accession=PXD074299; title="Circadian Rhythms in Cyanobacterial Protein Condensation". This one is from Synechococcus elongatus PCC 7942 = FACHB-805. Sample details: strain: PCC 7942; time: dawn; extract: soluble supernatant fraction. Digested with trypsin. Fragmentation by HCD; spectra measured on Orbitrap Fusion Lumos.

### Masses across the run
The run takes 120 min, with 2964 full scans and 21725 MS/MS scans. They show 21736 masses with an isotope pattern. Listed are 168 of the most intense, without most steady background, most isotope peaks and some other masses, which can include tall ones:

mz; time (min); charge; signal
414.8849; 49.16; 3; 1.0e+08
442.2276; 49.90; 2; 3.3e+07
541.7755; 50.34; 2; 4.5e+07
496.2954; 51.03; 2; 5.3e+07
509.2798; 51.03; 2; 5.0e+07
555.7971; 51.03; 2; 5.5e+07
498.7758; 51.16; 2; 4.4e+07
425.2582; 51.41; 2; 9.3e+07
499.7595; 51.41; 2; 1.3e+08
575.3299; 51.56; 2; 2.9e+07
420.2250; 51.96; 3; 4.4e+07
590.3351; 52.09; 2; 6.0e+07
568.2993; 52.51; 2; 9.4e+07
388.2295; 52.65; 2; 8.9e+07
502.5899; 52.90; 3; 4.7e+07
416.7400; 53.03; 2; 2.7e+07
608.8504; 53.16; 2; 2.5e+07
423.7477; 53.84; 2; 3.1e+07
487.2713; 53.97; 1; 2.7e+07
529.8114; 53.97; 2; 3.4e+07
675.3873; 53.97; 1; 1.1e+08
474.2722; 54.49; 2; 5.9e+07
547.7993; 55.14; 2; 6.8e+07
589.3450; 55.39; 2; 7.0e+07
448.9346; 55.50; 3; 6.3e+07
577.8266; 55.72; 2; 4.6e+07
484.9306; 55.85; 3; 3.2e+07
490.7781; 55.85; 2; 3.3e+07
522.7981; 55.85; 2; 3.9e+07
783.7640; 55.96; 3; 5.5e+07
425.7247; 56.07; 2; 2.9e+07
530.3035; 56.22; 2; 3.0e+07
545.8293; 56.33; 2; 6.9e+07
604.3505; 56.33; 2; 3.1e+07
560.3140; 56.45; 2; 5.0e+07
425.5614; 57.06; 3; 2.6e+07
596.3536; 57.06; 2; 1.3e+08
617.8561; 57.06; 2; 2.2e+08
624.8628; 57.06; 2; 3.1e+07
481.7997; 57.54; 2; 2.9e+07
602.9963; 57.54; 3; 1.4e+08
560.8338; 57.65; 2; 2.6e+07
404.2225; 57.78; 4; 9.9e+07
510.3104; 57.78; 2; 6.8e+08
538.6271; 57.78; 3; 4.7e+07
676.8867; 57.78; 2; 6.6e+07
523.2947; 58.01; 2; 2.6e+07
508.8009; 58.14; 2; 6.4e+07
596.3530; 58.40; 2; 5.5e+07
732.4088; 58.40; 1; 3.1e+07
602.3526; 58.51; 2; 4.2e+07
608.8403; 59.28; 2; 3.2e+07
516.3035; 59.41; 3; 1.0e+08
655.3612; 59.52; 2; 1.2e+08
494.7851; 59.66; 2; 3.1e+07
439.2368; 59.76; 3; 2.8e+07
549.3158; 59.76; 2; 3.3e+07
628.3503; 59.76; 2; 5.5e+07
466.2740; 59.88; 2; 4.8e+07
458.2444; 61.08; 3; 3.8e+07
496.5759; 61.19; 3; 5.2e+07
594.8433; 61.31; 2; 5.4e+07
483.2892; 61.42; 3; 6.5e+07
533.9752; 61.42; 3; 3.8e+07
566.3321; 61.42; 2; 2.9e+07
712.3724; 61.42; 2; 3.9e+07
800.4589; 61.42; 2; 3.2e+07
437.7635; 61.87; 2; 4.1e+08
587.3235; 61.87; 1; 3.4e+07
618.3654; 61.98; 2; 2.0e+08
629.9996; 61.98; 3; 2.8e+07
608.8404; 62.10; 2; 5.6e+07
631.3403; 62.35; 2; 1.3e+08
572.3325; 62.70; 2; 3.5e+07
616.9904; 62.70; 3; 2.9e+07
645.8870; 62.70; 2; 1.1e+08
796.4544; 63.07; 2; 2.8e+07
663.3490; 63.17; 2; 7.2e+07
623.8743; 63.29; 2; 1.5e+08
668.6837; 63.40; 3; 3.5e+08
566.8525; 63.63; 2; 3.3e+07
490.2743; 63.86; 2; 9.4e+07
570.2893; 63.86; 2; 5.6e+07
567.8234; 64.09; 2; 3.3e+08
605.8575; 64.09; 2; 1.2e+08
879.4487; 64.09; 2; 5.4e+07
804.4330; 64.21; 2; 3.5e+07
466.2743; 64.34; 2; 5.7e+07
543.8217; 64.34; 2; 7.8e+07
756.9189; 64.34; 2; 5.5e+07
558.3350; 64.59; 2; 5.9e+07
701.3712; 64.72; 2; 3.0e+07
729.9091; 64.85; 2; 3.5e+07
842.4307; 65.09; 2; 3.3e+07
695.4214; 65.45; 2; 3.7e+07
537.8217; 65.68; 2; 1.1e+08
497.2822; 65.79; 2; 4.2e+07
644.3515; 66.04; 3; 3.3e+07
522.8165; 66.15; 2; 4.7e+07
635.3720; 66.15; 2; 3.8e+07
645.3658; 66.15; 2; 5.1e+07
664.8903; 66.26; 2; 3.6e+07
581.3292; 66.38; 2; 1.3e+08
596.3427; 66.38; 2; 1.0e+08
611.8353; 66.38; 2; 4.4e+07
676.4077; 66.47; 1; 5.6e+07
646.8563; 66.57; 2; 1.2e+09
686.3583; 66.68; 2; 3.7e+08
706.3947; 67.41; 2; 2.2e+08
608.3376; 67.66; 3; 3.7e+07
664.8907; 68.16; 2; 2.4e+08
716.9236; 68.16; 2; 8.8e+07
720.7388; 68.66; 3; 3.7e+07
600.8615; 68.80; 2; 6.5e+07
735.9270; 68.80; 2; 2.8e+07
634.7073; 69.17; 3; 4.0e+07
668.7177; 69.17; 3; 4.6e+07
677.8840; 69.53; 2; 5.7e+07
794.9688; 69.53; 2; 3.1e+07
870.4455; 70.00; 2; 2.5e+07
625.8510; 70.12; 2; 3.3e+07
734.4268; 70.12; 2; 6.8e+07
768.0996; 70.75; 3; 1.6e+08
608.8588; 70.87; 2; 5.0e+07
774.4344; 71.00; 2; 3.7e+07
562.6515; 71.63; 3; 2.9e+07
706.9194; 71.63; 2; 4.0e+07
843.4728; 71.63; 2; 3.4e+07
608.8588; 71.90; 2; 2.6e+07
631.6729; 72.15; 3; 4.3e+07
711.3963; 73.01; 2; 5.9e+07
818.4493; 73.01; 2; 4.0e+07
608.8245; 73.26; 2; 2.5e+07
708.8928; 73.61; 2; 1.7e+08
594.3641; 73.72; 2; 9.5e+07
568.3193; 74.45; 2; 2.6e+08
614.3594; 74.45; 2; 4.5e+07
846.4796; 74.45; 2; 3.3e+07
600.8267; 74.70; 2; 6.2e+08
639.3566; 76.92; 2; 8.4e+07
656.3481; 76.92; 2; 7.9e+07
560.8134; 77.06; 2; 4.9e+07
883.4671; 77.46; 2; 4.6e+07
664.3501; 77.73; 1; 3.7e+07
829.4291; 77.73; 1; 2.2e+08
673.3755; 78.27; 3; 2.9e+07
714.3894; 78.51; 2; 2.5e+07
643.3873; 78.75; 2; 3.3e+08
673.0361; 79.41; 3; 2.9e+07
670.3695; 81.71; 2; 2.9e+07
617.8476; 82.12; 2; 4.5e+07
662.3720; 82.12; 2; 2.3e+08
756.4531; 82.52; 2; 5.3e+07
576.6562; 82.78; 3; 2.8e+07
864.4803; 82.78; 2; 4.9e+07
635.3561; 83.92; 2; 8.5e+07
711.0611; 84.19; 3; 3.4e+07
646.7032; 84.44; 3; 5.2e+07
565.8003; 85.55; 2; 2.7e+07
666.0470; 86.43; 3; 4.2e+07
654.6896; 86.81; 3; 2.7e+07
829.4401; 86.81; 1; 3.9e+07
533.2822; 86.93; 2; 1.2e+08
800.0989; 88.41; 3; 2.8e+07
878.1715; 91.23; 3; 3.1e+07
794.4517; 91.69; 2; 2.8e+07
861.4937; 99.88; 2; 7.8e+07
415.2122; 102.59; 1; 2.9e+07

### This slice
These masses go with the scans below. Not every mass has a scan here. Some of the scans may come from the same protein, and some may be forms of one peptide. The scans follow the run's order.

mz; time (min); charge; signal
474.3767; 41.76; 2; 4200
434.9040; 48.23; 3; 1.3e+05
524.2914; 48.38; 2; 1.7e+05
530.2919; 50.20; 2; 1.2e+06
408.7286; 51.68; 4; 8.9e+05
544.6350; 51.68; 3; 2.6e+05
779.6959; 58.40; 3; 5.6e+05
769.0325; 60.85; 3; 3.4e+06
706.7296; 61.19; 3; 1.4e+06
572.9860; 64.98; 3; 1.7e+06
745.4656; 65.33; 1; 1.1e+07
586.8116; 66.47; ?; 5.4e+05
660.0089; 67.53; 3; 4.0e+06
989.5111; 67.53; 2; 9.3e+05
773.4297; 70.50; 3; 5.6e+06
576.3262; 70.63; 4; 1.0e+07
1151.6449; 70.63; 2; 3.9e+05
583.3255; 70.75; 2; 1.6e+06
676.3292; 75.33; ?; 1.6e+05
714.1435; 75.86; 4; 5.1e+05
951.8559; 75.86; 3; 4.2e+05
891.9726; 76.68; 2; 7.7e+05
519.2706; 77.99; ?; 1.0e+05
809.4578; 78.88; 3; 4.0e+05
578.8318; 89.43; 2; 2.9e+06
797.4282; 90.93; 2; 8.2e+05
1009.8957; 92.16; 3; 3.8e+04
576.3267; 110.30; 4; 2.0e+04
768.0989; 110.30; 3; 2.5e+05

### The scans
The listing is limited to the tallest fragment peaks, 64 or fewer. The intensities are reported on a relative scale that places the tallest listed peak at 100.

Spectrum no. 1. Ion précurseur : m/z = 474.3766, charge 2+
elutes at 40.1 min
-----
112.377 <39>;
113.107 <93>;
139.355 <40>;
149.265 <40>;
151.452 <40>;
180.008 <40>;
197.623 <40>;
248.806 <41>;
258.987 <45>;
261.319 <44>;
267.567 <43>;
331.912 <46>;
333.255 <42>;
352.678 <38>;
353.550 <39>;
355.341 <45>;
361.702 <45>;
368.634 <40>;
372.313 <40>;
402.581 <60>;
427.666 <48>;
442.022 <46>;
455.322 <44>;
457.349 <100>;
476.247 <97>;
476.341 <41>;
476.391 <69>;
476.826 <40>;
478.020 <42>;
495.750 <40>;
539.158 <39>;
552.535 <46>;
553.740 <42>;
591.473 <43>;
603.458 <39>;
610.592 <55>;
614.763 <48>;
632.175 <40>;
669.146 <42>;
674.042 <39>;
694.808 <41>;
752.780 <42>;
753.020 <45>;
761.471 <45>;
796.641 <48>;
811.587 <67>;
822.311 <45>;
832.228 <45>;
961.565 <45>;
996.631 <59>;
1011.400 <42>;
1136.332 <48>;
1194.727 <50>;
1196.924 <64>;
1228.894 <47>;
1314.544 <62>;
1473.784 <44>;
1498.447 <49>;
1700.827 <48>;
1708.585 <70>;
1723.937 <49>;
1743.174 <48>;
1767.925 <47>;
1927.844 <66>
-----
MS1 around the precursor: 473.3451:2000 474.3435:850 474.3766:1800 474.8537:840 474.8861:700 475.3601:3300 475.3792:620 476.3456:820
Leading candidate: unknown

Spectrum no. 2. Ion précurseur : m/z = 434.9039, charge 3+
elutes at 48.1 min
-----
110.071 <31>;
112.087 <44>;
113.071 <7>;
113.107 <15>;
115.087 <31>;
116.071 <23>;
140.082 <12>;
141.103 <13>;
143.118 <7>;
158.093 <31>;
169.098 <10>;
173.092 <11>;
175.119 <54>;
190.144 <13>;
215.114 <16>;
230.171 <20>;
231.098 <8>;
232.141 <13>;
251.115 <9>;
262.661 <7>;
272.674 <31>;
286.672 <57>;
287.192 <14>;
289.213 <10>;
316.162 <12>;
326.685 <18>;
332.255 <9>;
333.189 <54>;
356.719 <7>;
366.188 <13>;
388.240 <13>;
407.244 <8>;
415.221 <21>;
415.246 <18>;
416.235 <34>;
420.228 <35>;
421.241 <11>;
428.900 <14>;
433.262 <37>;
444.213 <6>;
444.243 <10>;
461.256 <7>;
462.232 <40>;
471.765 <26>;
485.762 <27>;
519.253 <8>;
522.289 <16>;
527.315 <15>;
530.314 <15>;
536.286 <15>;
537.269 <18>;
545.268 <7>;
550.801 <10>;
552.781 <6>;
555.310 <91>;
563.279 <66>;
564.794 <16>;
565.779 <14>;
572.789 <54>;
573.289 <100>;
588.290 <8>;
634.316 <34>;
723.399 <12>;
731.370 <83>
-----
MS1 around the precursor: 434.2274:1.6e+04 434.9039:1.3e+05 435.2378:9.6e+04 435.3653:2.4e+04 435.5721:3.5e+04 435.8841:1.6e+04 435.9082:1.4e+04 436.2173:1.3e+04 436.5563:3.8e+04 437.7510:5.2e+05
Leading candidate: [TMT6plex]-GERPATETGR (almost certain, 99%)
Ions assigned: imm R-NH3 (112.087) | int. PA-CO (141.103) | y1-NH3 (158.093) | int. PA (169.098) | int. AT (173.092) | y1 (175.119) | y2-NH3 (215.114) | whole tag (230.171) | int. TE (231.098) | y2 (232.141) | b3²⁺ (286.672) | b1 (287.192) | y3-NH3 (316.162) | b4-NH3²⁺ (326.685) | y3 (333.189) | y7²⁺ (366.188) | a2 (388.240) | b2 (416.235) | b6²⁺ (421.241) | parent-H2O³⁺ (428.900) | y8²⁺ (444.243) | y4 (462.232) | b7²⁺ (485.762) | b8²⁺ (536.286) | y5-H2O (545.268) | b3-NH3 (555.310) | y5 (563.279) | b9²⁺ (564.794) | y6 (634.316) | b5-NH3 (723.399) | y7 (731.370)

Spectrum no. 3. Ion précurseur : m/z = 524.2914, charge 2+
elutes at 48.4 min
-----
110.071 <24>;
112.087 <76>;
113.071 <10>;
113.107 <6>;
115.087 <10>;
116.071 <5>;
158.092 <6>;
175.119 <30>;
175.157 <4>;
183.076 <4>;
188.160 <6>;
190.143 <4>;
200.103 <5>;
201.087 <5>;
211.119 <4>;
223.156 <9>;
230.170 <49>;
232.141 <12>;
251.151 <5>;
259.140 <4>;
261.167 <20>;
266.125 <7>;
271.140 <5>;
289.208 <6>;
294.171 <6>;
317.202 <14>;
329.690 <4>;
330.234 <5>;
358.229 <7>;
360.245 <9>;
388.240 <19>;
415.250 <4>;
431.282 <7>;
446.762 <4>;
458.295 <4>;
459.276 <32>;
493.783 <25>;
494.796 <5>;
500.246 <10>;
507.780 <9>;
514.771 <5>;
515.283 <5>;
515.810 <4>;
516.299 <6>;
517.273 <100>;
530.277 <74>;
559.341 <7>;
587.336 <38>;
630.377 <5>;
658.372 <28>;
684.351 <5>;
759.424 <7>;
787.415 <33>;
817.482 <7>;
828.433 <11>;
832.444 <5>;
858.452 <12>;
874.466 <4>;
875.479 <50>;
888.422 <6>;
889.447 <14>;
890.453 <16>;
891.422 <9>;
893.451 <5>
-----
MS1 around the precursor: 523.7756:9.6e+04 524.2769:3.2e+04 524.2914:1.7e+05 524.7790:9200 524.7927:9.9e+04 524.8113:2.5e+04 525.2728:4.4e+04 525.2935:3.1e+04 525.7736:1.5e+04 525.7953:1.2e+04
Leading candidate: [TMT6plex]-TEAEGRR (almost certain, 98%)
Ions assigned: imm R-NH3 (112.087) | y1-NH3 (158.092) | y1 (175.119) | whole tag (230.170) | y4²⁺ (259.140) | y3 (388.240) | y4-NH3 (500.246) | parent-H2O²⁺ (515.283) | y4 (517.273)

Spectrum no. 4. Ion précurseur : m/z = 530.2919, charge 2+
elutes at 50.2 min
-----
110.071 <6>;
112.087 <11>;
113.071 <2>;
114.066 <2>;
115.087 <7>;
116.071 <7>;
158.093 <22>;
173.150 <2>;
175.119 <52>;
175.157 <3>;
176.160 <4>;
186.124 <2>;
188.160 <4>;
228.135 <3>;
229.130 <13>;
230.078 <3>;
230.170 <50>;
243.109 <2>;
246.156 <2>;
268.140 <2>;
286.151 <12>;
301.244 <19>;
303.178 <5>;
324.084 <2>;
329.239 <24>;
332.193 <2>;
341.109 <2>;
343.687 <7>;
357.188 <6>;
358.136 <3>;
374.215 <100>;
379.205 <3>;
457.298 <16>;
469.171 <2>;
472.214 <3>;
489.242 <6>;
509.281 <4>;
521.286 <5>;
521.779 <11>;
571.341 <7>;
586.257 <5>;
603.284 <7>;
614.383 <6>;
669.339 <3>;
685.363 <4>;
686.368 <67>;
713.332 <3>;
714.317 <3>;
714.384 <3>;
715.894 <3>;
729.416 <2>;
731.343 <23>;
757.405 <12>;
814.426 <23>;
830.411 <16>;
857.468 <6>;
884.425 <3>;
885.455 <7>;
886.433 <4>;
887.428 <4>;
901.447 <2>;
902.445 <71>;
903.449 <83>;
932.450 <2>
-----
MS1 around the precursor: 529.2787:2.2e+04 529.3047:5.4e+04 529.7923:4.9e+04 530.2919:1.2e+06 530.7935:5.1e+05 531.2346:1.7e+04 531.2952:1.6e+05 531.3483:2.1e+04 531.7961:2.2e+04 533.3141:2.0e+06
Leading candidate: [TMT6plex]-VQNDAGAR (almost certain, 99%)
Ions assigned: imm R-NH3 (112.087) | y1-NH3 (158.093) | y1 (175.119) | y2-NH3 (229.130) | int. ND (230.078) | whole tag (230.170) | int. QN (243.109) | y2 (246.156) | y3-NH3 (286.151) | a1 (301.244) | y3 (303.178) | b1 (329.239) | y4-NH3 (357.188) | int. QND (358.136) | y4 (374.215) | b2 (457.298) | y5-NH3 (472.214) | y5 (489.242) | parent-H2O²⁺ (521.286) | parent-NH3²⁺ (521.779) | b3 (571.341) | y6-NH3 (586.257) | y6 (603.284) | b4-NH3 (669.339) | b4 (686.368) | y7-H2O (713.332) | y7-NH3 (714.317) | a5 (729.416) | y7 (731.343) | b5 (757.405) | b6 (814.426) | a7 (857.468) | b7 (885.455)

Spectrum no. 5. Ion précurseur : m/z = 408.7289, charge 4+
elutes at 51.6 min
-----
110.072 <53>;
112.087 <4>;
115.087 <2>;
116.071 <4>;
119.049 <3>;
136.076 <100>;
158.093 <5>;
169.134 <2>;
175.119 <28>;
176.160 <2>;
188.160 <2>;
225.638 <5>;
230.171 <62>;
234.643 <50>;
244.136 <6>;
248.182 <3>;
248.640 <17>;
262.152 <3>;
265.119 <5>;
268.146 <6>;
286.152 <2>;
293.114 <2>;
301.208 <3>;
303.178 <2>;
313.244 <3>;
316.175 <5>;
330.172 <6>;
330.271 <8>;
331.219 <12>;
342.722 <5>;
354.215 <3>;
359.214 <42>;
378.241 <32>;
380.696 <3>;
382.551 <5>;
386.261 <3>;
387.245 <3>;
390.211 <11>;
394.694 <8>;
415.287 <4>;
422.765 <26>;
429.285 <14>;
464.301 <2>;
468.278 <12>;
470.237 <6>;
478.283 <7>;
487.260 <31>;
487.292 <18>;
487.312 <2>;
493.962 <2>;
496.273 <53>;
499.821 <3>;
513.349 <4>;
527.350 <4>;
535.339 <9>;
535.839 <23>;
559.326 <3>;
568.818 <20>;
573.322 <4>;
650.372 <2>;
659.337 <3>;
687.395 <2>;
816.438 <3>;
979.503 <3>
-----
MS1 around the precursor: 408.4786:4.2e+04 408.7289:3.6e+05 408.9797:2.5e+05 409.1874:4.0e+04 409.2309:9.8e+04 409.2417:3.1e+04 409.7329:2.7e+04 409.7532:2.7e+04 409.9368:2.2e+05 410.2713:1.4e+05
Leading candidate: [TMT6plex]-EHYEK[TMT6plex]PSQR (almost certain, 99%)
Ions assigned: imm H (110.072) | imm R-NH3 (112.087) | imm Y (136.076) | y1-NH3 (158.093) | y1 (175.119) | whole tag (230.171) | y4²⁺ (244.136) | b2²⁺ (248.640) | int. YE-CO (265.119) | y2-NH3 (286.152) | int. YE (293.114) | y2 (303.178) | b3²⁺ (330.172) | a1 (331.219) | b1 (359.214) | b5³⁺ (382.551) | y3 (390.211) | b4²⁺ (394.694) | y5²⁺ (422.765) | a2 (468.278) | y4-NH3 (470.237) | y6-H2O²⁺ (478.283) | y4 (487.260) | y6²⁺ (487.292) | int. EK[TMT6plex] (487.312) | b2 (496.273) | y7²⁺ (568.818) | b5²⁺ (573.322) | int. YEK[TMT6plex] (650.372) | b3 (659.337)

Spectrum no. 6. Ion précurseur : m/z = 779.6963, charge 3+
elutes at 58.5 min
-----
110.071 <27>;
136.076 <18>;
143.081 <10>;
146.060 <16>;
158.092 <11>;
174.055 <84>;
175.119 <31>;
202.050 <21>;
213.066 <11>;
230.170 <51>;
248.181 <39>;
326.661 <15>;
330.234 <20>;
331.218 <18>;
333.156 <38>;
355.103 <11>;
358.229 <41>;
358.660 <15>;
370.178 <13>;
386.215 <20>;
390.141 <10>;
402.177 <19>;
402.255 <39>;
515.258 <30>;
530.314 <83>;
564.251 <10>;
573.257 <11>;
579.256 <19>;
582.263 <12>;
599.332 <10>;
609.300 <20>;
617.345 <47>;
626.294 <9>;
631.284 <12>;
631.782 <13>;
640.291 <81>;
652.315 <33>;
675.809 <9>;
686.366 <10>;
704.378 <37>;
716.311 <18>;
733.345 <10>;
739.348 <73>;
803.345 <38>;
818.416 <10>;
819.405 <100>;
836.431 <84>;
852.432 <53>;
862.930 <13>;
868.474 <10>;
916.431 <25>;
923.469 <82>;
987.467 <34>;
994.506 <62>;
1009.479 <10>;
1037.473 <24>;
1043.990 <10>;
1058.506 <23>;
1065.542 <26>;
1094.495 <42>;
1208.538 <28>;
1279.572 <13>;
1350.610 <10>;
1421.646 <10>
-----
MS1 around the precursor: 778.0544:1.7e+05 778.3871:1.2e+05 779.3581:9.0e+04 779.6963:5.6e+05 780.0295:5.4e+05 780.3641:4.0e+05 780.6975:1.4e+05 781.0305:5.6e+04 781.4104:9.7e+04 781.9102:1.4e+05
Leading candidate: [TMT6plex]-TAQSSDW[Dioxidation]GNAAALSHEQM[Oxidation]R (highly likely, 90%)
Ions assigned: imm H (110.071) | y1-NH3 (158.092) | y1 (175.119) | whole tag (230.170) | y5-CH4SO²⁺ (326.661) | b1 (331.218) | y5²⁺ (358.660) | y6-CH4SO²⁺ (370.178) | y3-CH4SO (386.215) | int. W[Dioxidation]GN (390.141) | y6²⁺ (402.177) | b2 (402.255) | y4-CH4SO (515.258) | b3 (530.314) | y4 (579.256) | b4-H2O (599.332) | b4 (617.345) | y5-CH4SO (652.315) | b5-H2O (686.366) | b5 (704.378) | y5 (716.311) | y6-CH4SO (739.348) | y6 (803.345) | b6 (819.405) | y7-CH4SO (852.432) | y7 (916.431) | y8-CH4SO (923.469) | y8 (987.467) | y9-CH4SO (994.506) | a7 (1009.479) | b7 (1037.473) | y9 (1058.506) | y10-CH4SO (1065.542) | b8 (1094.495) | b9 (1208.538) | b10 (1279.572) | b11 (1350.610) | b12 (1421.646)

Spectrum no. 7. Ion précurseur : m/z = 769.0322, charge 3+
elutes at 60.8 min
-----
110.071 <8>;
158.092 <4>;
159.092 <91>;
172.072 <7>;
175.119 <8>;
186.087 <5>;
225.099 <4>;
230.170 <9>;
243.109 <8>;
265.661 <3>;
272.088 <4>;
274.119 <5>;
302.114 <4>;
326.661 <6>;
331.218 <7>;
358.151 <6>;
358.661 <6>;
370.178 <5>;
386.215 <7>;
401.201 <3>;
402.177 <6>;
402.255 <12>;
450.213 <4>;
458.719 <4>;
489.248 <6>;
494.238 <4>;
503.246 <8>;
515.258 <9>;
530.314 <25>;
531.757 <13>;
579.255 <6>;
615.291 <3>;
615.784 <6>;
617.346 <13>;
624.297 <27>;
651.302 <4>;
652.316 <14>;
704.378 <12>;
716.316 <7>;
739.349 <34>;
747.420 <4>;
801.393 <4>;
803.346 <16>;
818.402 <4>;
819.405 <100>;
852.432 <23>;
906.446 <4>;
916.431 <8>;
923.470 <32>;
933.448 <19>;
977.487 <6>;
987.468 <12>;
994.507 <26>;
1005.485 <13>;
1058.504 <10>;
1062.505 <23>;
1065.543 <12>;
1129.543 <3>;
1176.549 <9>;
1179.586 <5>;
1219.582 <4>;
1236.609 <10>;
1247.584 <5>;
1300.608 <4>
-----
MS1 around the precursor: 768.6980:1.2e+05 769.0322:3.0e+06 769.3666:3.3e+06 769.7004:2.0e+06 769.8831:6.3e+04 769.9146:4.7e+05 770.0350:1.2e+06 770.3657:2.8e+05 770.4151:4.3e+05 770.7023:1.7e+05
Compared with scan 6, this peptide measures about 31.99 Da lighter. The peaks in common include scan 6's y4, y5, y5²⁺, y6, y6²⁺, y7, y8 and y9. Moved by the same mass: scan 6's b7 to 1005.485, b8 to 1062.505, b9 to 1176.549, b10 to 1247.584.
Leading candidate: [TMT6plex]-TAQSSDWGNAAALSHEQM[Oxidation]R (almost certain, 99%)
Ions assigned: imm H (110.071) | y1-NH3 (158.092) | imm W (159.092) | int. GN (172.072) | y1 (175.119) | int. NA (186.087) | int. SH (225.099) | whole tag (230.170) | int. GNA (243.109) | int. DW-CO (274.119) | int. DW (302.114) | y5-CH4SO²⁺ (326.661) | b1 (331.218) | int. WGN (358.151) | y5²⁺ (358.661) | y6-CH4SO²⁺ (370.178) | y3-CH4SO (386.215) | y6²⁺ (402.177) | b2 (402.255) | y3 (450.213) | y7²⁺ (458.719) | y8²⁺ (494.238) | y4-CH4SO (515.258) | b3 (530.314) | y4 (579.255) | b4 (617.346) | y5-CH4SO (652.316) | b5 (704.378) | y5 (716.316) | y6-CH4SO (739.349) | b6-H2O (801.393) | y6 (803.346) | b6 (819.405) | y7-CH4SO (852.432) | y7 (916.431) | y8-CH4SO (923.470) | a7 (977.487) | y8 (987.468) | y9-CH4SO (994.507) | b7 (1005.485) | y9 (1058.504) | b8 (1062.505) | y10-CH4SO (1065.543) | y10 (1129.543) | b9 (1176.549) | y11-CH4SO (1179.586) | a10 (1219.582) | y12-CH4SO (1236.609) | b10 (1247.584) | y12 (1300.608)

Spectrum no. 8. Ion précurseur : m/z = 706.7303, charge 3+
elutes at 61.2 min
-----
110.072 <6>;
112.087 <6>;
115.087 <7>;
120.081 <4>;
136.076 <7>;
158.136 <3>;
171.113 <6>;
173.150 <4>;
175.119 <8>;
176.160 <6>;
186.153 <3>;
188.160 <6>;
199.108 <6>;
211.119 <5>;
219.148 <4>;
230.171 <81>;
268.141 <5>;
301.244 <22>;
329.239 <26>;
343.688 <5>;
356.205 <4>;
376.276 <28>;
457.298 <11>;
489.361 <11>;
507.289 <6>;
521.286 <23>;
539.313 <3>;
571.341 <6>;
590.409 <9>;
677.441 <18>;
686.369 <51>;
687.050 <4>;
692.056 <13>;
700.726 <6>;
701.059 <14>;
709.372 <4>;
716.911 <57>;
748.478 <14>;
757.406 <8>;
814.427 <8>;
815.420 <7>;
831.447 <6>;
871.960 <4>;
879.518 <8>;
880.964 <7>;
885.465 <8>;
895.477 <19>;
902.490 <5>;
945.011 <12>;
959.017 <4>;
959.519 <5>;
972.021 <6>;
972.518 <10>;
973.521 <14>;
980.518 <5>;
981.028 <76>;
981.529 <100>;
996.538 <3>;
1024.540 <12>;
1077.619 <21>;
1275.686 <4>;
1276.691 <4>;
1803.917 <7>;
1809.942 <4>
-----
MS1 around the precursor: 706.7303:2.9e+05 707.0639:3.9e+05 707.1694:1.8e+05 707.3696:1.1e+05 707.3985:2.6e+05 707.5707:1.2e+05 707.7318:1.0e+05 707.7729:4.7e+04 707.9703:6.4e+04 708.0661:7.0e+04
Relative to scan 4, the neutral mass is about 1058.60 Da heavier. Recurring here: that scan's b1, b2, b3, b4, b5, b6 and b7.
Leading candidate: [TMT6plex]-VQNDAGARPTMASTLK[TMT6plex] (almost certain, 99%)
Ions assigned: imm R-NH3 (112.087) | int. PT-CO (171.113) | int. PT (199.108) | whole tag (230.171) | a1 (301.244) | b1 (329.239) | int. AGAR (356.205) | y1 (376.276) | b2 (457.298) | y2 (489.361) | b8²⁺ (521.286) | y8²⁺ (539.313) | b3 (571.341) | y3 (590.409) | y4 (677.441) | b4 (686.369) | parent-H2O³⁺ (700.726) | parent-NH3³⁺ (701.059) | y12²⁺ (716.911) | y5 (748.478) | b5 (757.406) | b6 (814.427) | b14²⁺ (815.420) | y14²⁺ (831.447) | b15²⁺ (871.960) | y6 (879.518) | b7 (885.465) | y15²⁺ (895.477) | b8-NH3 (1024.540) | y8 (1077.619)

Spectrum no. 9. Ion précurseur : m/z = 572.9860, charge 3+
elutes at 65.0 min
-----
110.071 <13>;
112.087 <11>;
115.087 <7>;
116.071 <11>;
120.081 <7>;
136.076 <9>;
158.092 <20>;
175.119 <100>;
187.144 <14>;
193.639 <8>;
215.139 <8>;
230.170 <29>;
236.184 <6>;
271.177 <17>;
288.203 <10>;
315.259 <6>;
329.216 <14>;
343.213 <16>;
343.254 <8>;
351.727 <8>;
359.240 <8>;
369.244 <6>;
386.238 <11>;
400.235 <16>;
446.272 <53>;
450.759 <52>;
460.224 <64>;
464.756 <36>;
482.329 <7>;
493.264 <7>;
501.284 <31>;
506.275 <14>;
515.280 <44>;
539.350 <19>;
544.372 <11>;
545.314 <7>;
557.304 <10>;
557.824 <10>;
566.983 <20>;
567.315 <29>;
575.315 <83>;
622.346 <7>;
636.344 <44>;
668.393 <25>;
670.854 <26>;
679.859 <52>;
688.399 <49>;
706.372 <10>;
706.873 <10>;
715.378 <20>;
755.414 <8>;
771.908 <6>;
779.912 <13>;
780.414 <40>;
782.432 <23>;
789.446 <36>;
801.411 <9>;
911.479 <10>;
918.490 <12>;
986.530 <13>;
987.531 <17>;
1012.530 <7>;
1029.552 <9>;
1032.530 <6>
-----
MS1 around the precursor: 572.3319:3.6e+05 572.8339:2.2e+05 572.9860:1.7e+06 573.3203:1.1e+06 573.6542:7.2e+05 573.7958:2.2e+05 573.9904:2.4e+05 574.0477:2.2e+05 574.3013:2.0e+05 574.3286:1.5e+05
Leading candidate: [TMT6plex]-RLGENETIESALR (almost certain, 99%)
Ions assigned: imm R-NH3 (112.087) | y1-NH3 (158.092) | y1 (175.119) | int. TI-CO (187.144) | b1²⁺ (193.639) | int. TI (215.139) | whole tag (230.170) | y2-NH3 (271.177) | y2 (288.203) | b4²⁺ (343.213) | y3 (359.240) | b5²⁺ (400.235) | y4 (446.272) | b6²⁺ (464.756) | b2-NH3 (482.329) | b7-H2O²⁺ (506.275) | b7²⁺ (515.280) | b3-NH3 (539.350) | y5-H2O (557.304) | parent-H2O³⁺ (566.983) | parent-NH3³⁺ (567.315) | y5 (575.315) | b9²⁺ (636.344) | b4-NH3 (668.393) | b10-H2O²⁺ (670.854) | b10²⁺ (679.859) | y6 (688.399) | b11-H2O²⁺ (706.372) | b11-H2O²⁺ M+1 (706.873) | b11²⁺ (715.378) | b5-NH3 (782.432) | y7 (789.446) | b6-NH3 (911.479) | y8 (918.490) | b7-NH3 (1012.530) | b7 (1029.552) | y9 (1032.530)

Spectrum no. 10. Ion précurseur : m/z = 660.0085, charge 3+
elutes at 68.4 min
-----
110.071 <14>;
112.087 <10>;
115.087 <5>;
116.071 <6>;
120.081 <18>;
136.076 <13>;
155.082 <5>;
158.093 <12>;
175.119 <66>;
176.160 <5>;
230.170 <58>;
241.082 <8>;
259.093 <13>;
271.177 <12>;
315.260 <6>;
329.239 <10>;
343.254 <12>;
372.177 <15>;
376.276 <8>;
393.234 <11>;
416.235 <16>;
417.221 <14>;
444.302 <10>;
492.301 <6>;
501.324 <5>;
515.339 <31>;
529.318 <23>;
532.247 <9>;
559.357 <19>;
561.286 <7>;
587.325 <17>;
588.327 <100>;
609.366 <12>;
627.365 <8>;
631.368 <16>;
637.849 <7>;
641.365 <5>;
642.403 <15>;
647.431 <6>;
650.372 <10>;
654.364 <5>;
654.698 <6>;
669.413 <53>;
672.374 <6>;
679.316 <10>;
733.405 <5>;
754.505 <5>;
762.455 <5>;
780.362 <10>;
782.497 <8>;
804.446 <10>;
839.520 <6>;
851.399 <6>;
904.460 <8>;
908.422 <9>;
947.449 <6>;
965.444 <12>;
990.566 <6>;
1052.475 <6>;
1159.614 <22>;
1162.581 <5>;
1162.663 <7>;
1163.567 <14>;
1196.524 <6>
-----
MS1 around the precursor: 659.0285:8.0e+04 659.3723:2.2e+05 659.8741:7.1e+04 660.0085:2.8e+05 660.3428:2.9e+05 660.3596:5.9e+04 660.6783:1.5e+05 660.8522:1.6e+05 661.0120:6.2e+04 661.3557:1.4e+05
Leading candidate: [TMT6plex]-LTAPGIGSSGGATFDQNR (almost certain, 99%)
Ions assigned: imm R-NH3 (112.087) | imm F (120.081) | y1-NH3 (158.093) | y1 (175.119) | whole tag (230.170) | a1 (315.260) | b1 (343.254) | y3 (417.221) | b2 (444.302) | b3 (515.339) | y4 (532.247) | b5 (669.413) | y5 (679.316) | a6 (754.505) | y6 (780.362) | b6 (782.497) | b7 (839.520) | y7 (851.399) | y8 (908.422) | y9 (965.444) | y10 (1052.475) | y12 (1196.524)

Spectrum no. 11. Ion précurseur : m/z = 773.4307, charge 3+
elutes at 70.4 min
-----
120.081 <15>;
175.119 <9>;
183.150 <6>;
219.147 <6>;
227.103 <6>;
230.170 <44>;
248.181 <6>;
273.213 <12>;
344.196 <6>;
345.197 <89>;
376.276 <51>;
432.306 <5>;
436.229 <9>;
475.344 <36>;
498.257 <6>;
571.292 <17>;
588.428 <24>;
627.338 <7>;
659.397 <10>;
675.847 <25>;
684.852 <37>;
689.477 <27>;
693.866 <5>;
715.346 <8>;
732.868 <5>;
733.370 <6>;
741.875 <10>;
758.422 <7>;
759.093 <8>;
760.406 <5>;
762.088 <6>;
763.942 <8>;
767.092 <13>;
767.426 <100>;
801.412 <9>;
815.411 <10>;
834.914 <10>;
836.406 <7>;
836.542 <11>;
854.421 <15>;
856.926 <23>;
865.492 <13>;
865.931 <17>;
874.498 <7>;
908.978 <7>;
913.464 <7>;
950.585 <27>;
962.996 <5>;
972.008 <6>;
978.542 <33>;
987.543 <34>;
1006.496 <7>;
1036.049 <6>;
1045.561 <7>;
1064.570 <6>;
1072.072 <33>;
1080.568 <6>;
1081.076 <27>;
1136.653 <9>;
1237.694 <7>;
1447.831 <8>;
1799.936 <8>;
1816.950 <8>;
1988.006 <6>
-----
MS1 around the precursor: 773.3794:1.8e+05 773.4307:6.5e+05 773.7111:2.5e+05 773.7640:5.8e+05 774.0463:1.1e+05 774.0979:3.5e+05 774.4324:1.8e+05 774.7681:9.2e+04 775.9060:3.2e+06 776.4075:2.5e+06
Leading candidate: unidentified

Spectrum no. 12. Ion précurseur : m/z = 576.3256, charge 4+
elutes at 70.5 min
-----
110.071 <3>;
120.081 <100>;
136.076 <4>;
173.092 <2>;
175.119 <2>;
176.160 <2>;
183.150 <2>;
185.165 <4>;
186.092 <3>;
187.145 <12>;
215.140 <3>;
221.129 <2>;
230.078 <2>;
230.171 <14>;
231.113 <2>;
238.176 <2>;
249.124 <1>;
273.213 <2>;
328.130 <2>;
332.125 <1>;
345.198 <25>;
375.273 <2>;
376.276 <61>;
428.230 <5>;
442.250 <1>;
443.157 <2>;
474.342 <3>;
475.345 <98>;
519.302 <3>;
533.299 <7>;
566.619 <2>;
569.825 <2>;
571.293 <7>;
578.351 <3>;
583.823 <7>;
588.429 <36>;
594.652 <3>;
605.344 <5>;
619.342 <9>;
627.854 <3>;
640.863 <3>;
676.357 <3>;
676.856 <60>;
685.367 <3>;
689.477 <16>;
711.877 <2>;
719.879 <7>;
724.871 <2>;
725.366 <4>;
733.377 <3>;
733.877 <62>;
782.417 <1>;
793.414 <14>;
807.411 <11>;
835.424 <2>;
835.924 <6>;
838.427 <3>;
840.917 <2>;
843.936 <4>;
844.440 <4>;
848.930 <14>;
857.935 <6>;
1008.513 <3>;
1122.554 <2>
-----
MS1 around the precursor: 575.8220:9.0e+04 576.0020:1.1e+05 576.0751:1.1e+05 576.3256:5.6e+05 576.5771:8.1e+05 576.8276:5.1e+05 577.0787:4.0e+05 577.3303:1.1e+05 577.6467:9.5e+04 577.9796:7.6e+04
Leading candidate: [TMT6plex]-DPEQRPITADNFTIVK[TMT6plex] (almost certain, 99%)
Ions assigned: imm F (120.081) | int. TA (173.092) | int. IT-CO (187.145) | int. IT (215.140) | int. FT-CO (221.129) | int. DN (230.078) | whole tag (230.171) | int. FT-H2O (231.113) | y2²⁺ (238.176) | int. FT (249.124) | b1 (345.198) | y1 (376.276) | b5²⁺ (428.230) | b2 (442.250) | y2 (475.345) | b7²⁺ (533.299) | b3 (571.293) | b8²⁺ (583.823) | y3 (588.429) | b9²⁺ (619.342) | b10²⁺ (676.856) | y4 (689.477) | b11-H2O²⁺ (724.871) | b11-NH3²⁺ (725.366) | b11²⁺ (733.877) | b12²⁺ (807.411) | b5-NH3 (838.427) | b13-H2O²⁺ (848.930) | b13²⁺ (857.935)

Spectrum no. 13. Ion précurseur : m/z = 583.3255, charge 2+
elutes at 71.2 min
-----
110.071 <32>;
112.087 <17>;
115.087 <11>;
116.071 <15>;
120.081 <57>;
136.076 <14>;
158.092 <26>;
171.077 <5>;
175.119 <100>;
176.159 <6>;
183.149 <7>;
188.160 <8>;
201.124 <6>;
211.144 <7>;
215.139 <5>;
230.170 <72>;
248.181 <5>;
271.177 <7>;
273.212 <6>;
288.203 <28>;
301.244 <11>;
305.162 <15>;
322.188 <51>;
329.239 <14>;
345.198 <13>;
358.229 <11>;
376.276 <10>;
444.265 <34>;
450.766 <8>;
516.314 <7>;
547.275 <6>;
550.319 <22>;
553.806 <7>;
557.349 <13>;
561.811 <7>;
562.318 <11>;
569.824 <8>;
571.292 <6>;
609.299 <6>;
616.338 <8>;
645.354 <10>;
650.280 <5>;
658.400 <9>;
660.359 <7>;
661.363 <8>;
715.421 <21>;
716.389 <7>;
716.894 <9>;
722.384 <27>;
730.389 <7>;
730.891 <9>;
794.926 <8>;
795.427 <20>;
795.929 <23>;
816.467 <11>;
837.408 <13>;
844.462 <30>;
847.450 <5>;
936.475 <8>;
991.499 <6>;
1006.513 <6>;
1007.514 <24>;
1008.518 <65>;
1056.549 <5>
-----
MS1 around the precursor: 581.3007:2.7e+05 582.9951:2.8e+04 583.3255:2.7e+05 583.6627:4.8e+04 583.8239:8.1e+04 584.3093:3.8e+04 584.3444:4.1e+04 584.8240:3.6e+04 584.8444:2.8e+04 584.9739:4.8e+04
Leading candidate: [TMT6plex]-VDLTGEFR (almost certain, 99%)
Ions assigned: imm R-NH3 (112.087) | imm F (120.081) | y1-NH3 (158.092) | y1 (175.119) | int. LT (215.139) | whole tag (230.170) | a1 (301.244) | y2 (322.188) | b1 (329.239) | b2 (444.265) | b3 (557.349) | y5 (609.299) | b4 (658.400) | b5 (715.421) | y6 (722.384) | a6 (816.467) | y7 (837.408) | b6 (844.462)

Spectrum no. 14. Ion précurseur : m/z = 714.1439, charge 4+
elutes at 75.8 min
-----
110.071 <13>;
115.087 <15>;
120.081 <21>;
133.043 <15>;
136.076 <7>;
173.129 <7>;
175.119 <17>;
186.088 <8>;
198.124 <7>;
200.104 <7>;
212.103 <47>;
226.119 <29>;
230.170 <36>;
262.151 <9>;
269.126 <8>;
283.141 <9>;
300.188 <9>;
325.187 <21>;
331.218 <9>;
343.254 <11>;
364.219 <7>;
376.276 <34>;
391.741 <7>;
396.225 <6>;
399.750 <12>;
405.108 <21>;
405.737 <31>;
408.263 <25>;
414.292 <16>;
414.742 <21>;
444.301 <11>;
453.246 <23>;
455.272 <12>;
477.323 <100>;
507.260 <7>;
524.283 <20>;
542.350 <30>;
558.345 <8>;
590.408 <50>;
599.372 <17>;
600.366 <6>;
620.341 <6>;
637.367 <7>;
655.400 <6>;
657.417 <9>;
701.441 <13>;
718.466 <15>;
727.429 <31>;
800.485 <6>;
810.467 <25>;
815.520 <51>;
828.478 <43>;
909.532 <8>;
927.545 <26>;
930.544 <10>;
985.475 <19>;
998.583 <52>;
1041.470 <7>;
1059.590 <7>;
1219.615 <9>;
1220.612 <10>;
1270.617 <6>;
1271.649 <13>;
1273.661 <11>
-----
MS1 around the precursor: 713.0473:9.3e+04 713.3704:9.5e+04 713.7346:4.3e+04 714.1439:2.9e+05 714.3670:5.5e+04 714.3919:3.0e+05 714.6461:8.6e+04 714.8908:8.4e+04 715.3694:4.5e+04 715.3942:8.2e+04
Leading candidate: [TMT6plex]-IAQGQTVAPNLQALC[Carbamidomethyl]EDPQITK[TMT6plex] (almost certain, 99%)
Ions assigned: imm C(cam) (133.043) | int. QG (186.088) | int. PQ-CO (198.124) | int. AQ (200.104) | int. PN (212.103) | int. PQ (226.119) | whole tag (230.170) | int. APN (283.141) | int. PNL (325.187) | b1 (343.254) | y1 (376.276) | int. APNL (396.225) | y5-NH3²⁺ (399.750) | int. C[Carbamidomethyl]ED (405.108) | y5²⁺ (408.263) | b2 (414.292) | int. PNLQ (453.246) | y2 (477.323) | int. PNLQA (524.283) | b3 (542.350) | y3 (590.408) | b4 (599.372) | b4 M+1 (600.366) | int. PNLQAL (637.367) | y4-NH3 (701.441) | y4 (718.466) | b5 (727.429) | a6 (800.485) | b6-H2O (810.467) | y5 (815.520) | b6 (828.478) | b7-H2O (909.532) | b7 (927.545) | y6 (930.544) | b8 (998.583) | y7 (1059.590) | y8 (1219.615) | y8 M+1 (1220.612)

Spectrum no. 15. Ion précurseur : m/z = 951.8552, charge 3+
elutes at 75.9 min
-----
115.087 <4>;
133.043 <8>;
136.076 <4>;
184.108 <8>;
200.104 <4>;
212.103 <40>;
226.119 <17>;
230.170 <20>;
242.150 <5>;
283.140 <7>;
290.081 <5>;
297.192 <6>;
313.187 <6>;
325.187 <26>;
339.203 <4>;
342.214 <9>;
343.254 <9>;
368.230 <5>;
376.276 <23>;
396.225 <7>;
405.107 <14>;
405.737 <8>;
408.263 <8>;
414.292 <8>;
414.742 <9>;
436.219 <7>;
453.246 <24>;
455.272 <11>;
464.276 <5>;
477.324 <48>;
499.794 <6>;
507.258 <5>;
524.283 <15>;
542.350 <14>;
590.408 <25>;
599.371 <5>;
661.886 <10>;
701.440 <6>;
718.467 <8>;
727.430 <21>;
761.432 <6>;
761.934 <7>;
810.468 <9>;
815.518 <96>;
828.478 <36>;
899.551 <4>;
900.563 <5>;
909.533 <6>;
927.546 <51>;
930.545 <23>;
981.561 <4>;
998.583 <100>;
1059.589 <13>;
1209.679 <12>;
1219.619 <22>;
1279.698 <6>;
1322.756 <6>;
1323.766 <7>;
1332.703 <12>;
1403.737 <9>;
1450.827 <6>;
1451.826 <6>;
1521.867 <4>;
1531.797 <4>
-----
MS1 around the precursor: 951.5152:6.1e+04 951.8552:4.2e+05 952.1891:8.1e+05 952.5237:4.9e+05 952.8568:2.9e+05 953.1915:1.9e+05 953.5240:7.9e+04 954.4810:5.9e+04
Same neutral mass as scan 14, at another charge and at about the same time. Shared peaks include that scan's y2, y3, y4, y5, y5²⁺, y6, y7 and y8.
Leading candidate: [TMT6plex]-IAQGQTVAPNLQALC[Carbamidomethyl]EDPQITK[TMT6plex] (almost certain, 99%)
Ions assigned: imm C(cam) (133.043) | int. PN-CO (184.108) | int. AQ (200.104) | int. PN (212.103) | int. PQ (226.119) | whole tag (230.170) | int. LQ (242.150) | int. APN (283.140) | int. C[Carbamidomethyl]E (290.081) | int. LQA (313.187) | int. PNL (325.187) | int. PQI (339.203) | b1 (343.254) | y1 (376.276) | int. APNL (396.225) | int. C[Carbamidomethyl]ED (405.107) | y5²⁺ (408.263) | b2 (414.292) | int. PNLQ (453.246) | y2 (477.324) | int. PNLQA (524.283) | b3 (542.350) | y3 (590.408) | b4 (599.371) | y4-NH3 (701.440) | y4 (718.467) | b5 (727.430) | b6-H2O (810.468) | y5 (815.518) | b6 (828.478) | a7 (899.551) | a7 M+1 (900.563) | b7-H2O (909.533) | b7 (927.546) | y6 (930.545) | b8-NH3 (981.561) | b8 (998.583) | y7 (1059.589) | b10 (1209.679) | y8 (1219.619) | b11 (1322.756) | b11 M+1 (1323.766) | y9 (1332.703) | y10 (1403.737) | b12 (1450.827) | b12 M+1 (1451.826) | b13 (1521.867) | y11 (1531.797)

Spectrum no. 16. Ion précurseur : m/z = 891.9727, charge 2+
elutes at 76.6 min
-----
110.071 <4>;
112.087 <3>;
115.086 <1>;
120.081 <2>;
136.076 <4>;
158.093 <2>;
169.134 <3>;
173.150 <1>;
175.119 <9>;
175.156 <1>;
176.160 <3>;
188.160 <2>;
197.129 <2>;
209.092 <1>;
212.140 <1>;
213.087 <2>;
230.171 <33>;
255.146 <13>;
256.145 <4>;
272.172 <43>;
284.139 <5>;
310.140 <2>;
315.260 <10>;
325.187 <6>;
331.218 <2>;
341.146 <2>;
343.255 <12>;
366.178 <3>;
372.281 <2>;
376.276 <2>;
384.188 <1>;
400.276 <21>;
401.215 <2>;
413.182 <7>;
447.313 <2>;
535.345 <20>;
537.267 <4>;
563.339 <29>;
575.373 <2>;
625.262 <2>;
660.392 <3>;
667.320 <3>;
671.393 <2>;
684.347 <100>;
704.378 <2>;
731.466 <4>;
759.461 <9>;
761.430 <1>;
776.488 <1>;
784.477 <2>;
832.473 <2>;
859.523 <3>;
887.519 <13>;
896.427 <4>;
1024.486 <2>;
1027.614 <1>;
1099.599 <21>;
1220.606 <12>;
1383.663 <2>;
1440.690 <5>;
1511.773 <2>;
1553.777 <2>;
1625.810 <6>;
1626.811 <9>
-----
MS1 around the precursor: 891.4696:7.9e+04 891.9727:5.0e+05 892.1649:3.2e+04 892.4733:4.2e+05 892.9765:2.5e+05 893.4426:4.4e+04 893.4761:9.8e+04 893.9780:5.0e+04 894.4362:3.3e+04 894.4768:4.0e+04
Leading candidate: [TMT6plex]-LGYPVQPDPWEPR (almost certain, 99%)
Ions assigned: imm R-NH3 (112.087) | imm Y (136.076) | y1-NH3 (158.093) | int. PV-CO (169.134) | y1 (175.119) | int. PV (197.129) | int. PD (213.087) | whole tag (230.171) | y2-NH3 (255.146) | int. PW-CO (256.145) | y2 (272.172) | int. PW (284.139) | int. PDP (310.140) | a1 (315.260) | int. PVQ (325.187) | int. QPD (341.146) | b1 (343.255) | a2 (372.281) | y3-NH3 (384.188) | b2 (400.276) | y3 (401.215) | int. PWE (413.182) | a3 (535.345) | int. PVQPD (537.267) | b3 (563.339) | int. PDPWE (625.262) | b4 (660.392) | y5-NH3 (667.320) | y5 (684.347) | a5 (731.466) | b5 (759.461) | a6 (859.523) | b6 (887.519) | y7 (896.427) | y8 (1024.486) | b8 (1099.599) | y10 (1220.606) | y11 (1383.663) | y12 (1440.690) | b11 (1511.773)
Likely interfering peptide: [TMT6plex]-SSSNVYNLSLTGEM[Oxidation]IAADGAAK[TMT6plex], 3+, precursor 891.80. Ions: y1 (376.276) | y2 (447.313) | y4 (575.373) | b5 (704.378) | y6 (761.430) | y7 (832.473)

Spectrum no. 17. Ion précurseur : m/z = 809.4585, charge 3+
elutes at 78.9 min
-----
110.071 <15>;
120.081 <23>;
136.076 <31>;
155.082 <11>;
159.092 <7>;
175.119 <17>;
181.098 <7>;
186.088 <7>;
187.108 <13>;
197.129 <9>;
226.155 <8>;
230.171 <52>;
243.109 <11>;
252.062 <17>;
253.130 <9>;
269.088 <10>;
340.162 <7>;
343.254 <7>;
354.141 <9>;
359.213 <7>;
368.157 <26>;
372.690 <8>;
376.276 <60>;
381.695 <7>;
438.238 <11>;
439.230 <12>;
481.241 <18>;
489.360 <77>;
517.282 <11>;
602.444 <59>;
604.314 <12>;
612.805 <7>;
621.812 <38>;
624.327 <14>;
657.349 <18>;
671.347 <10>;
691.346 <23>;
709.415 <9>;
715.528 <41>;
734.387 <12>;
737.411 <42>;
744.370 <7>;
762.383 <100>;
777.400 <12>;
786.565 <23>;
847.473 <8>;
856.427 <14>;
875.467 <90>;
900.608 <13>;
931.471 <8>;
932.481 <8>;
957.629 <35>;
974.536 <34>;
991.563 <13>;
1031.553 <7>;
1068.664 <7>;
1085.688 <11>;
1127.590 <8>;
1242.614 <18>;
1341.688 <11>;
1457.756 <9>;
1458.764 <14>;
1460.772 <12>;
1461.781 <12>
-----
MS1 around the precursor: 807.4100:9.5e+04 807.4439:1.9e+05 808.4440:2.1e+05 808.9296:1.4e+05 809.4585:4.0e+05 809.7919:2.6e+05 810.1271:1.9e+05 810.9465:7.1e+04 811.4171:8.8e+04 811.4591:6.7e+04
Leading candidate: [TMT6plex]-GTESSAIVH[Oxidation]DVQGNALILK[TMT6plex] (highly likely, 90%)
Ions assigned: imm H (110.071) | int. QG (186.088) | whole tag (230.171) | int. GNA (243.109) | int. VH[Oxidation] (253.130) | int. H[Oxidation]D (269.088) | int. VH[Oxidation]D (368.157) | y1 (376.276) | int. IVH[Oxidation]D (481.241) | y2 (489.360) | b3 (517.282) | y3 (602.444) | b4 (604.314) | b10-H2O²⁺ (612.805) | b10²⁺ (621.812) | b11²⁺ (671.347) | b5 (691.346) | y4 (715.528) | a6 (734.387) | b6-H2O (744.370) | b6 (762.383) | y5 (786.565) | a7 (847.473) | b15²⁺ (856.427) | b7 (875.467) | y6 (900.608) | y7 (957.629) | b8 (974.536) | y8-NH3 (1068.664) | y8 (1085.688) | b9 (1127.590) | b10 (1242.614) | b11 (1341.688)

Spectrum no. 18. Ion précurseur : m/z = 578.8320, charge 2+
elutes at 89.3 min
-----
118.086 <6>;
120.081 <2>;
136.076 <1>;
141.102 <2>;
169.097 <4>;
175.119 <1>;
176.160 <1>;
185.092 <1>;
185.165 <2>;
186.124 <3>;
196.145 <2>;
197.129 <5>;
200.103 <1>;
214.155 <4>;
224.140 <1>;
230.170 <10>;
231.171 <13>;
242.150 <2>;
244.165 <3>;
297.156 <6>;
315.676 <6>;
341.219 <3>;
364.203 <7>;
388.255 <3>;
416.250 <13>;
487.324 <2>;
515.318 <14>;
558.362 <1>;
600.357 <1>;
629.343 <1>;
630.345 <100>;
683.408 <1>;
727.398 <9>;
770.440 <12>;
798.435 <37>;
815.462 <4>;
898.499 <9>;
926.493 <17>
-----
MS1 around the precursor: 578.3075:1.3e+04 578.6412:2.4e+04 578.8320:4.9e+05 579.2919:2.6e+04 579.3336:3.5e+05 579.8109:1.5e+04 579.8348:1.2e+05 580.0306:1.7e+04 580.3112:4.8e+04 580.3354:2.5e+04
Leading candidate: [TMT6plex]-WVDPAQLV (almost certain, 99%)
Ions assigned: y1 (118.086) | int. PA-CO (141.102) | int. PA (169.097) | int. AQ (200.103) | int. QL-CO (214.155) | whole tag (230.170) | y2 (231.171) | int. QL (242.150) | int. PAQ (297.156) | y3-H2O (341.219) | a1 (388.255) | b1 (416.250) | a2 (487.324) | b2 (515.318) | b3 (630.345) | b4 (727.398) | a5 (770.440) | b5 (798.435) | a6 (898.499) | b6 (926.493)

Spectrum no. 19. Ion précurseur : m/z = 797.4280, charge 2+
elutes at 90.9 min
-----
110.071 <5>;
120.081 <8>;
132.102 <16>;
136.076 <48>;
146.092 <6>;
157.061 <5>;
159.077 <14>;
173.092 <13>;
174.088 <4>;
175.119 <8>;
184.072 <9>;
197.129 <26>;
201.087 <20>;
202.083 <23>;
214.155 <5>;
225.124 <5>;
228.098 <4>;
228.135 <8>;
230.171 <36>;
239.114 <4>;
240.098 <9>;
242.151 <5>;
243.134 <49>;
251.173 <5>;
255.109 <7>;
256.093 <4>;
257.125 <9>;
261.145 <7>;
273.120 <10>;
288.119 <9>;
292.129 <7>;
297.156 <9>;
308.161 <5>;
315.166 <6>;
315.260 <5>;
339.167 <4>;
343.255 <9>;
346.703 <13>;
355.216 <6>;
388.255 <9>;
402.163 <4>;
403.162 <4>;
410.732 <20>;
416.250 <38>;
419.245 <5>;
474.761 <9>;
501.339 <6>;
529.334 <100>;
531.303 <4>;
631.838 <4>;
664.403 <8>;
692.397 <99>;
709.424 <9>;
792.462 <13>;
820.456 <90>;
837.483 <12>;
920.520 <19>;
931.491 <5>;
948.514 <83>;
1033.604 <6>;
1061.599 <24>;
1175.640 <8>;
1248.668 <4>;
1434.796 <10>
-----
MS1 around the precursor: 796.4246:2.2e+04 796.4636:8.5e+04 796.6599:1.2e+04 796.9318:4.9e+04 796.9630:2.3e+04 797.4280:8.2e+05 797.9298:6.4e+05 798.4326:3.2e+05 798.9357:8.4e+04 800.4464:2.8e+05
Leading candidate: [TMT6plex]-WLYQQLNSAEL (almost certain, 99%)
Ions assigned: y1 (132.102) | imm Y (136.076) | int. SA (159.077) | int. AE-CO (173.092) | int. NS-CO (174.088) | int. NS-H2O (184.072) | int. AE (201.087) | int. NS (202.083) | int. QL-CO (214.155) | int. LN (228.135) | whole tag (230.171) | int. QL (242.151) | y2-H2O (243.134) | int. NSA-H2O (255.109) | int. QQ (257.125) | y2 (261.145) | int. NSA (273.120) | int. SAE (288.119) | int. YQ (292.129) | int. LNS-H2O (297.156) | int. LNS (315.166) | a1 (388.255) | int. NSAE (402.163) | b1 (416.250) | a2 (501.339) | b2 (529.334) | a3 (664.403) | b3 (692.397) | a4 (792.462) | b4 (820.456) | a5 (920.520) | b5-NH3 (931.491) | b5 (948.514) | a6 (1033.604) | b6 (1061.599) | b7 (1175.640)

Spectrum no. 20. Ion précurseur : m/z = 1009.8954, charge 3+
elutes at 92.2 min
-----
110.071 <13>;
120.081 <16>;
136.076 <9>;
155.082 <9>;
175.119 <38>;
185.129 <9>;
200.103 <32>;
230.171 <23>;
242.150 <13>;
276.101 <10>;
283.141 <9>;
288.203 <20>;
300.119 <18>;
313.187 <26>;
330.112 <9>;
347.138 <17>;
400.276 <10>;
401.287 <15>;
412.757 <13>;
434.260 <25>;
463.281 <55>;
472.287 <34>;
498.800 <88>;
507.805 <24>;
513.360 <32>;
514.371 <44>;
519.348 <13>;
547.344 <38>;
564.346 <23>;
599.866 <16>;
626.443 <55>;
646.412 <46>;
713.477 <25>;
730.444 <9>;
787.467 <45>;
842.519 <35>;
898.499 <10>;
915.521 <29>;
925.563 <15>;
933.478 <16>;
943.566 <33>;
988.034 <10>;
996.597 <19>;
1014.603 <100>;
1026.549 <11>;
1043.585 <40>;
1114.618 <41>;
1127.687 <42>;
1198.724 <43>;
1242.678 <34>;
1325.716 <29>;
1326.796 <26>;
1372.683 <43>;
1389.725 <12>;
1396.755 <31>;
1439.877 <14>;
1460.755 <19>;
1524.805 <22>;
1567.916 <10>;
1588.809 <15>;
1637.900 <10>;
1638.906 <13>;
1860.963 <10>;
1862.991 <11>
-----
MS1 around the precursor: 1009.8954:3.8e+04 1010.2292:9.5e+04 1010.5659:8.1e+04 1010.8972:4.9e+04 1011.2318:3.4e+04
Leading candidate: [TMT6plex]-GILISETALAQLQAM[Oxidation]QAQQGTDLLLR (almost certain, 99%)
Ions assigned: y1 (175.119) | int. AL (185.129) | int. AQ (200.103) | whole tag (230.171) | int. QL (242.150) | int. M[Oxidation]Q (276.101) | y2 (288.203) | int. LAQ (313.187) | int. QAM[Oxidation] (347.138) | b2 (400.276) | y3 (401.287) | b3 (513.360) | y4 (514.371) | b4 (626.443) | b5 (713.477) | y6 (730.444) | y7 (787.467) | b6 (842.519) | y8-NH3 (898.499) | y8 (915.521) | b7-H2O (925.563) | b7 (943.566) | b8-H2O (996.597) | b8 (1014.603) | y9-NH3 (1026.549) | y9 (1043.585) | y10 (1114.618) | b9 (1127.687) | b10 (1198.724) | y11 (1242.678) | y12-CH4SO (1325.716) | y12-NH3 (1372.683) | y12 (1389.725) | y13-CH4SO (1396.755) | b12 (1439.877) | y13 (1460.755) | y14-CH4SO (1524.805) | b13 (1567.916) | y14 (1588.809) | y15-CH4SO (1637.900) | y15-CH4SO M+1 (1638.906)

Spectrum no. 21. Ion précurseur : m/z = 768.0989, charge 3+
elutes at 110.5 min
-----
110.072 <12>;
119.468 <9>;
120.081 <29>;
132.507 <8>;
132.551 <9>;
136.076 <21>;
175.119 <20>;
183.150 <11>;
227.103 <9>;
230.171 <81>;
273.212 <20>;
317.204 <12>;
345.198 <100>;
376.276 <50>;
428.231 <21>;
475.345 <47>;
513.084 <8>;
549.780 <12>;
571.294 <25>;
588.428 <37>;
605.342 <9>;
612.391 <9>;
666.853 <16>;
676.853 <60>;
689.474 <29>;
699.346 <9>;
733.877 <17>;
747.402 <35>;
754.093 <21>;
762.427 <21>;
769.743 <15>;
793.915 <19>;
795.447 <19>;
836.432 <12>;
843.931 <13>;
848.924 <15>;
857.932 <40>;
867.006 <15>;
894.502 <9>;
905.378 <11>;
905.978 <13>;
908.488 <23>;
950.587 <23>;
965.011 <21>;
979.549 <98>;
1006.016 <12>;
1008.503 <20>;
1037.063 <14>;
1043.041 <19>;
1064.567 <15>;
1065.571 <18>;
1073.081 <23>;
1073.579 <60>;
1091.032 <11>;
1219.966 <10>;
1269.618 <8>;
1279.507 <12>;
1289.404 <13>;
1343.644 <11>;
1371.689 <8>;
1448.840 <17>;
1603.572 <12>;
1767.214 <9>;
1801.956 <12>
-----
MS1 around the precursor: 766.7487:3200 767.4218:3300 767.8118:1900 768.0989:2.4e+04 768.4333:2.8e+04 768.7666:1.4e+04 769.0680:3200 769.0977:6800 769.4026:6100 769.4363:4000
The same neutral mass as scan 12, in a different charge state, but 40 min later. The peaks in common include scan 12's b5²⁺, b10²⁺, b11²⁺, b13²⁺, y1, y2, y3 and y4.
Leading candidate: [TMT6plex]-DPEQRPITADNFTIVK[TMT6plex] (almost certain, 99%)
Ions assigned: imm F (120.081) | int. PE (227.103) | whole tag (230.171) | a1 (317.204) | b1 (345.198) | y1 (376.276) | b5²⁺ (428.231) | y2 (475.345) | b3 (571.294) | y3 (588.428) | b10²⁺ (676.853) | y4 (689.474) | b4 (699.346) | b11²⁺ (733.877) | parent-NH3³⁺ (762.427) | b13-H2O²⁺ (848.924) | b13²⁺ (857.932) | y6 (950.587) | y15²⁺ (979.549)

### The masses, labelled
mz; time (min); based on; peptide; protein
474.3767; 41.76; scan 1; unassigned; -
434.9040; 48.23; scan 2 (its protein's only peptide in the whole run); [TMT6plex]-GERPATETGR; CheW protein (Q31PH3) (rests on one peptide)
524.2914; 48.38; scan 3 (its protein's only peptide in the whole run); [TMT6plex]-TEAEGRR; ANL15 (Q8KUV9) (rests on one peptide)
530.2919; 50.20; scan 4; [TMT6plex]-VQNDAGAR; Uncharacterized protein (Q31NA5)
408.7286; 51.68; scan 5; [TMT6plex]-EHYEK[TMT6plex]PSQR; rpsU
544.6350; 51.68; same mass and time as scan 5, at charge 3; [TMT6plex]-EHYEK[TMT6plex]PSQR; rpsU
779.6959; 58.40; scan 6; [TMT6plex]-TAQSSDW[Dioxidation]GNAAALSHEQM[Oxidation]R; 3'-5' exonuclease (Q31QF9)
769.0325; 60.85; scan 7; [TMT6plex]-TAQSSDWGNAAALSHEQM[Oxidation]R; 3'-5' exonuclease (Q31QF9)
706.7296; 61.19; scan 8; [TMT6plex]-VQNDAGARPTMASTLK[TMT6plex]; Uncharacterized protein (Q31NA5)
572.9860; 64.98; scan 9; [TMT6plex]-RLGENETIESALR; rpsU
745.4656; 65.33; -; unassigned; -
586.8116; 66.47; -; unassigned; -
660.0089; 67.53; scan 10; [TMT6plex]-LTAPGIGSSGGATFDQNR; Aluminum resistance protein-like (Q54763)
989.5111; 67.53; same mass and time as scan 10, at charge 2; [TMT6plex]-LTAPGIGSSGGATFDQNR; Aluminum resistance protein-like (Q54763)
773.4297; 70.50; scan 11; unassigned; -
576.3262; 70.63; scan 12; [TMT6plex]-DPEQRPITADNFTIVK[TMT6plex]; Uncharacterized protein (Q31NA5)
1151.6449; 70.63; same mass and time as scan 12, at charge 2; [TMT6plex]-DPEQRPITADNFTIVK[TMT6plex]; Uncharacterized protein (Q31NA5)
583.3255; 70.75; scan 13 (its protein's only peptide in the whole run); [TMT6plex]-VDLTGEFR; DUF2993 domain-containing protein (Q31R94) (rests on one peptide)
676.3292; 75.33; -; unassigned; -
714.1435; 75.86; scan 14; [TMT6plex]-IAQGQTVAPNLQALC[Carbamidomethyl]EDPQITK[TMT6plex]; 3'-5' exonuclease (Q31QF9)
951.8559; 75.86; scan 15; [TMT6plex]-IAQGQTVAPNLQALC[Carbamidomethyl]EDPQITK[TMT6plex]; 3'-5' exonuclease (Q31QF9)
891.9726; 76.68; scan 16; [TMT6plex]-LGYPVQPDPWEPR; Aluminum resistance protein-like (Q54763)
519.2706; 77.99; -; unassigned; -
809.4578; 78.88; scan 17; [TMT6plex]-GTESSAIVH[Oxidation]DVQGNALILK[TMT6plex]; Uncharacterized protein (Q31NA5)
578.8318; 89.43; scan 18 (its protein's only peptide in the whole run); [TMT6plex]-WVDPAQLV; fumC (rests on one peptide)
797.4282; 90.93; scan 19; [TMT6plex]-WLYQQLNSAEL; ADP-ribose pyrophosphatase (Q31KW8)
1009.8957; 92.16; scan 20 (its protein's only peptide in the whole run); [TMT6plex]-GILISETALAQLQAM[Oxidation]QAQQGTDLLLR; HesB/YadR/YfhF (Q31PT0) (rests on one peptide)
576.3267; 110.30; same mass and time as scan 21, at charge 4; [TMT6plex]-DPEQRPITADNFTIVK[TMT6plex]; Uncharacterized protein (Q31NA5)
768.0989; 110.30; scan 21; [TMT6plex]-DPEQRPITADNFTIVK[TMT6plex]; Uncharacterized protein (Q31NA5)

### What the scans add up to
- Scans 4, 8, 12, 17 and 21: 4 peptides of Uncharacterized protein (Synpcc7942_1434, Q31NA5). These scans cover residues 77-95 and 138-169 of its 199 residues.
- Scans 5 and 9: 2 peptides of Small ribosomal subunit protein bS21 (rpsU, Q31MB5). These scans cover residues 5-17 and 36-44 of its 57 residues.
- Scans 6, 7, 14 and 15: 2 peptides of 3'-5' exonuclease (Synpcc7942_0678, Q31QF9). These scans cover residues 62-83 and 140-158 of its 211 residues.
- Scans 10 and 16: 2 peptides of Aluminum resistance protein-like (Synpcc7942_2562, Q54763). These scans cover residues 252-269 and 299-311 of its 409 residues.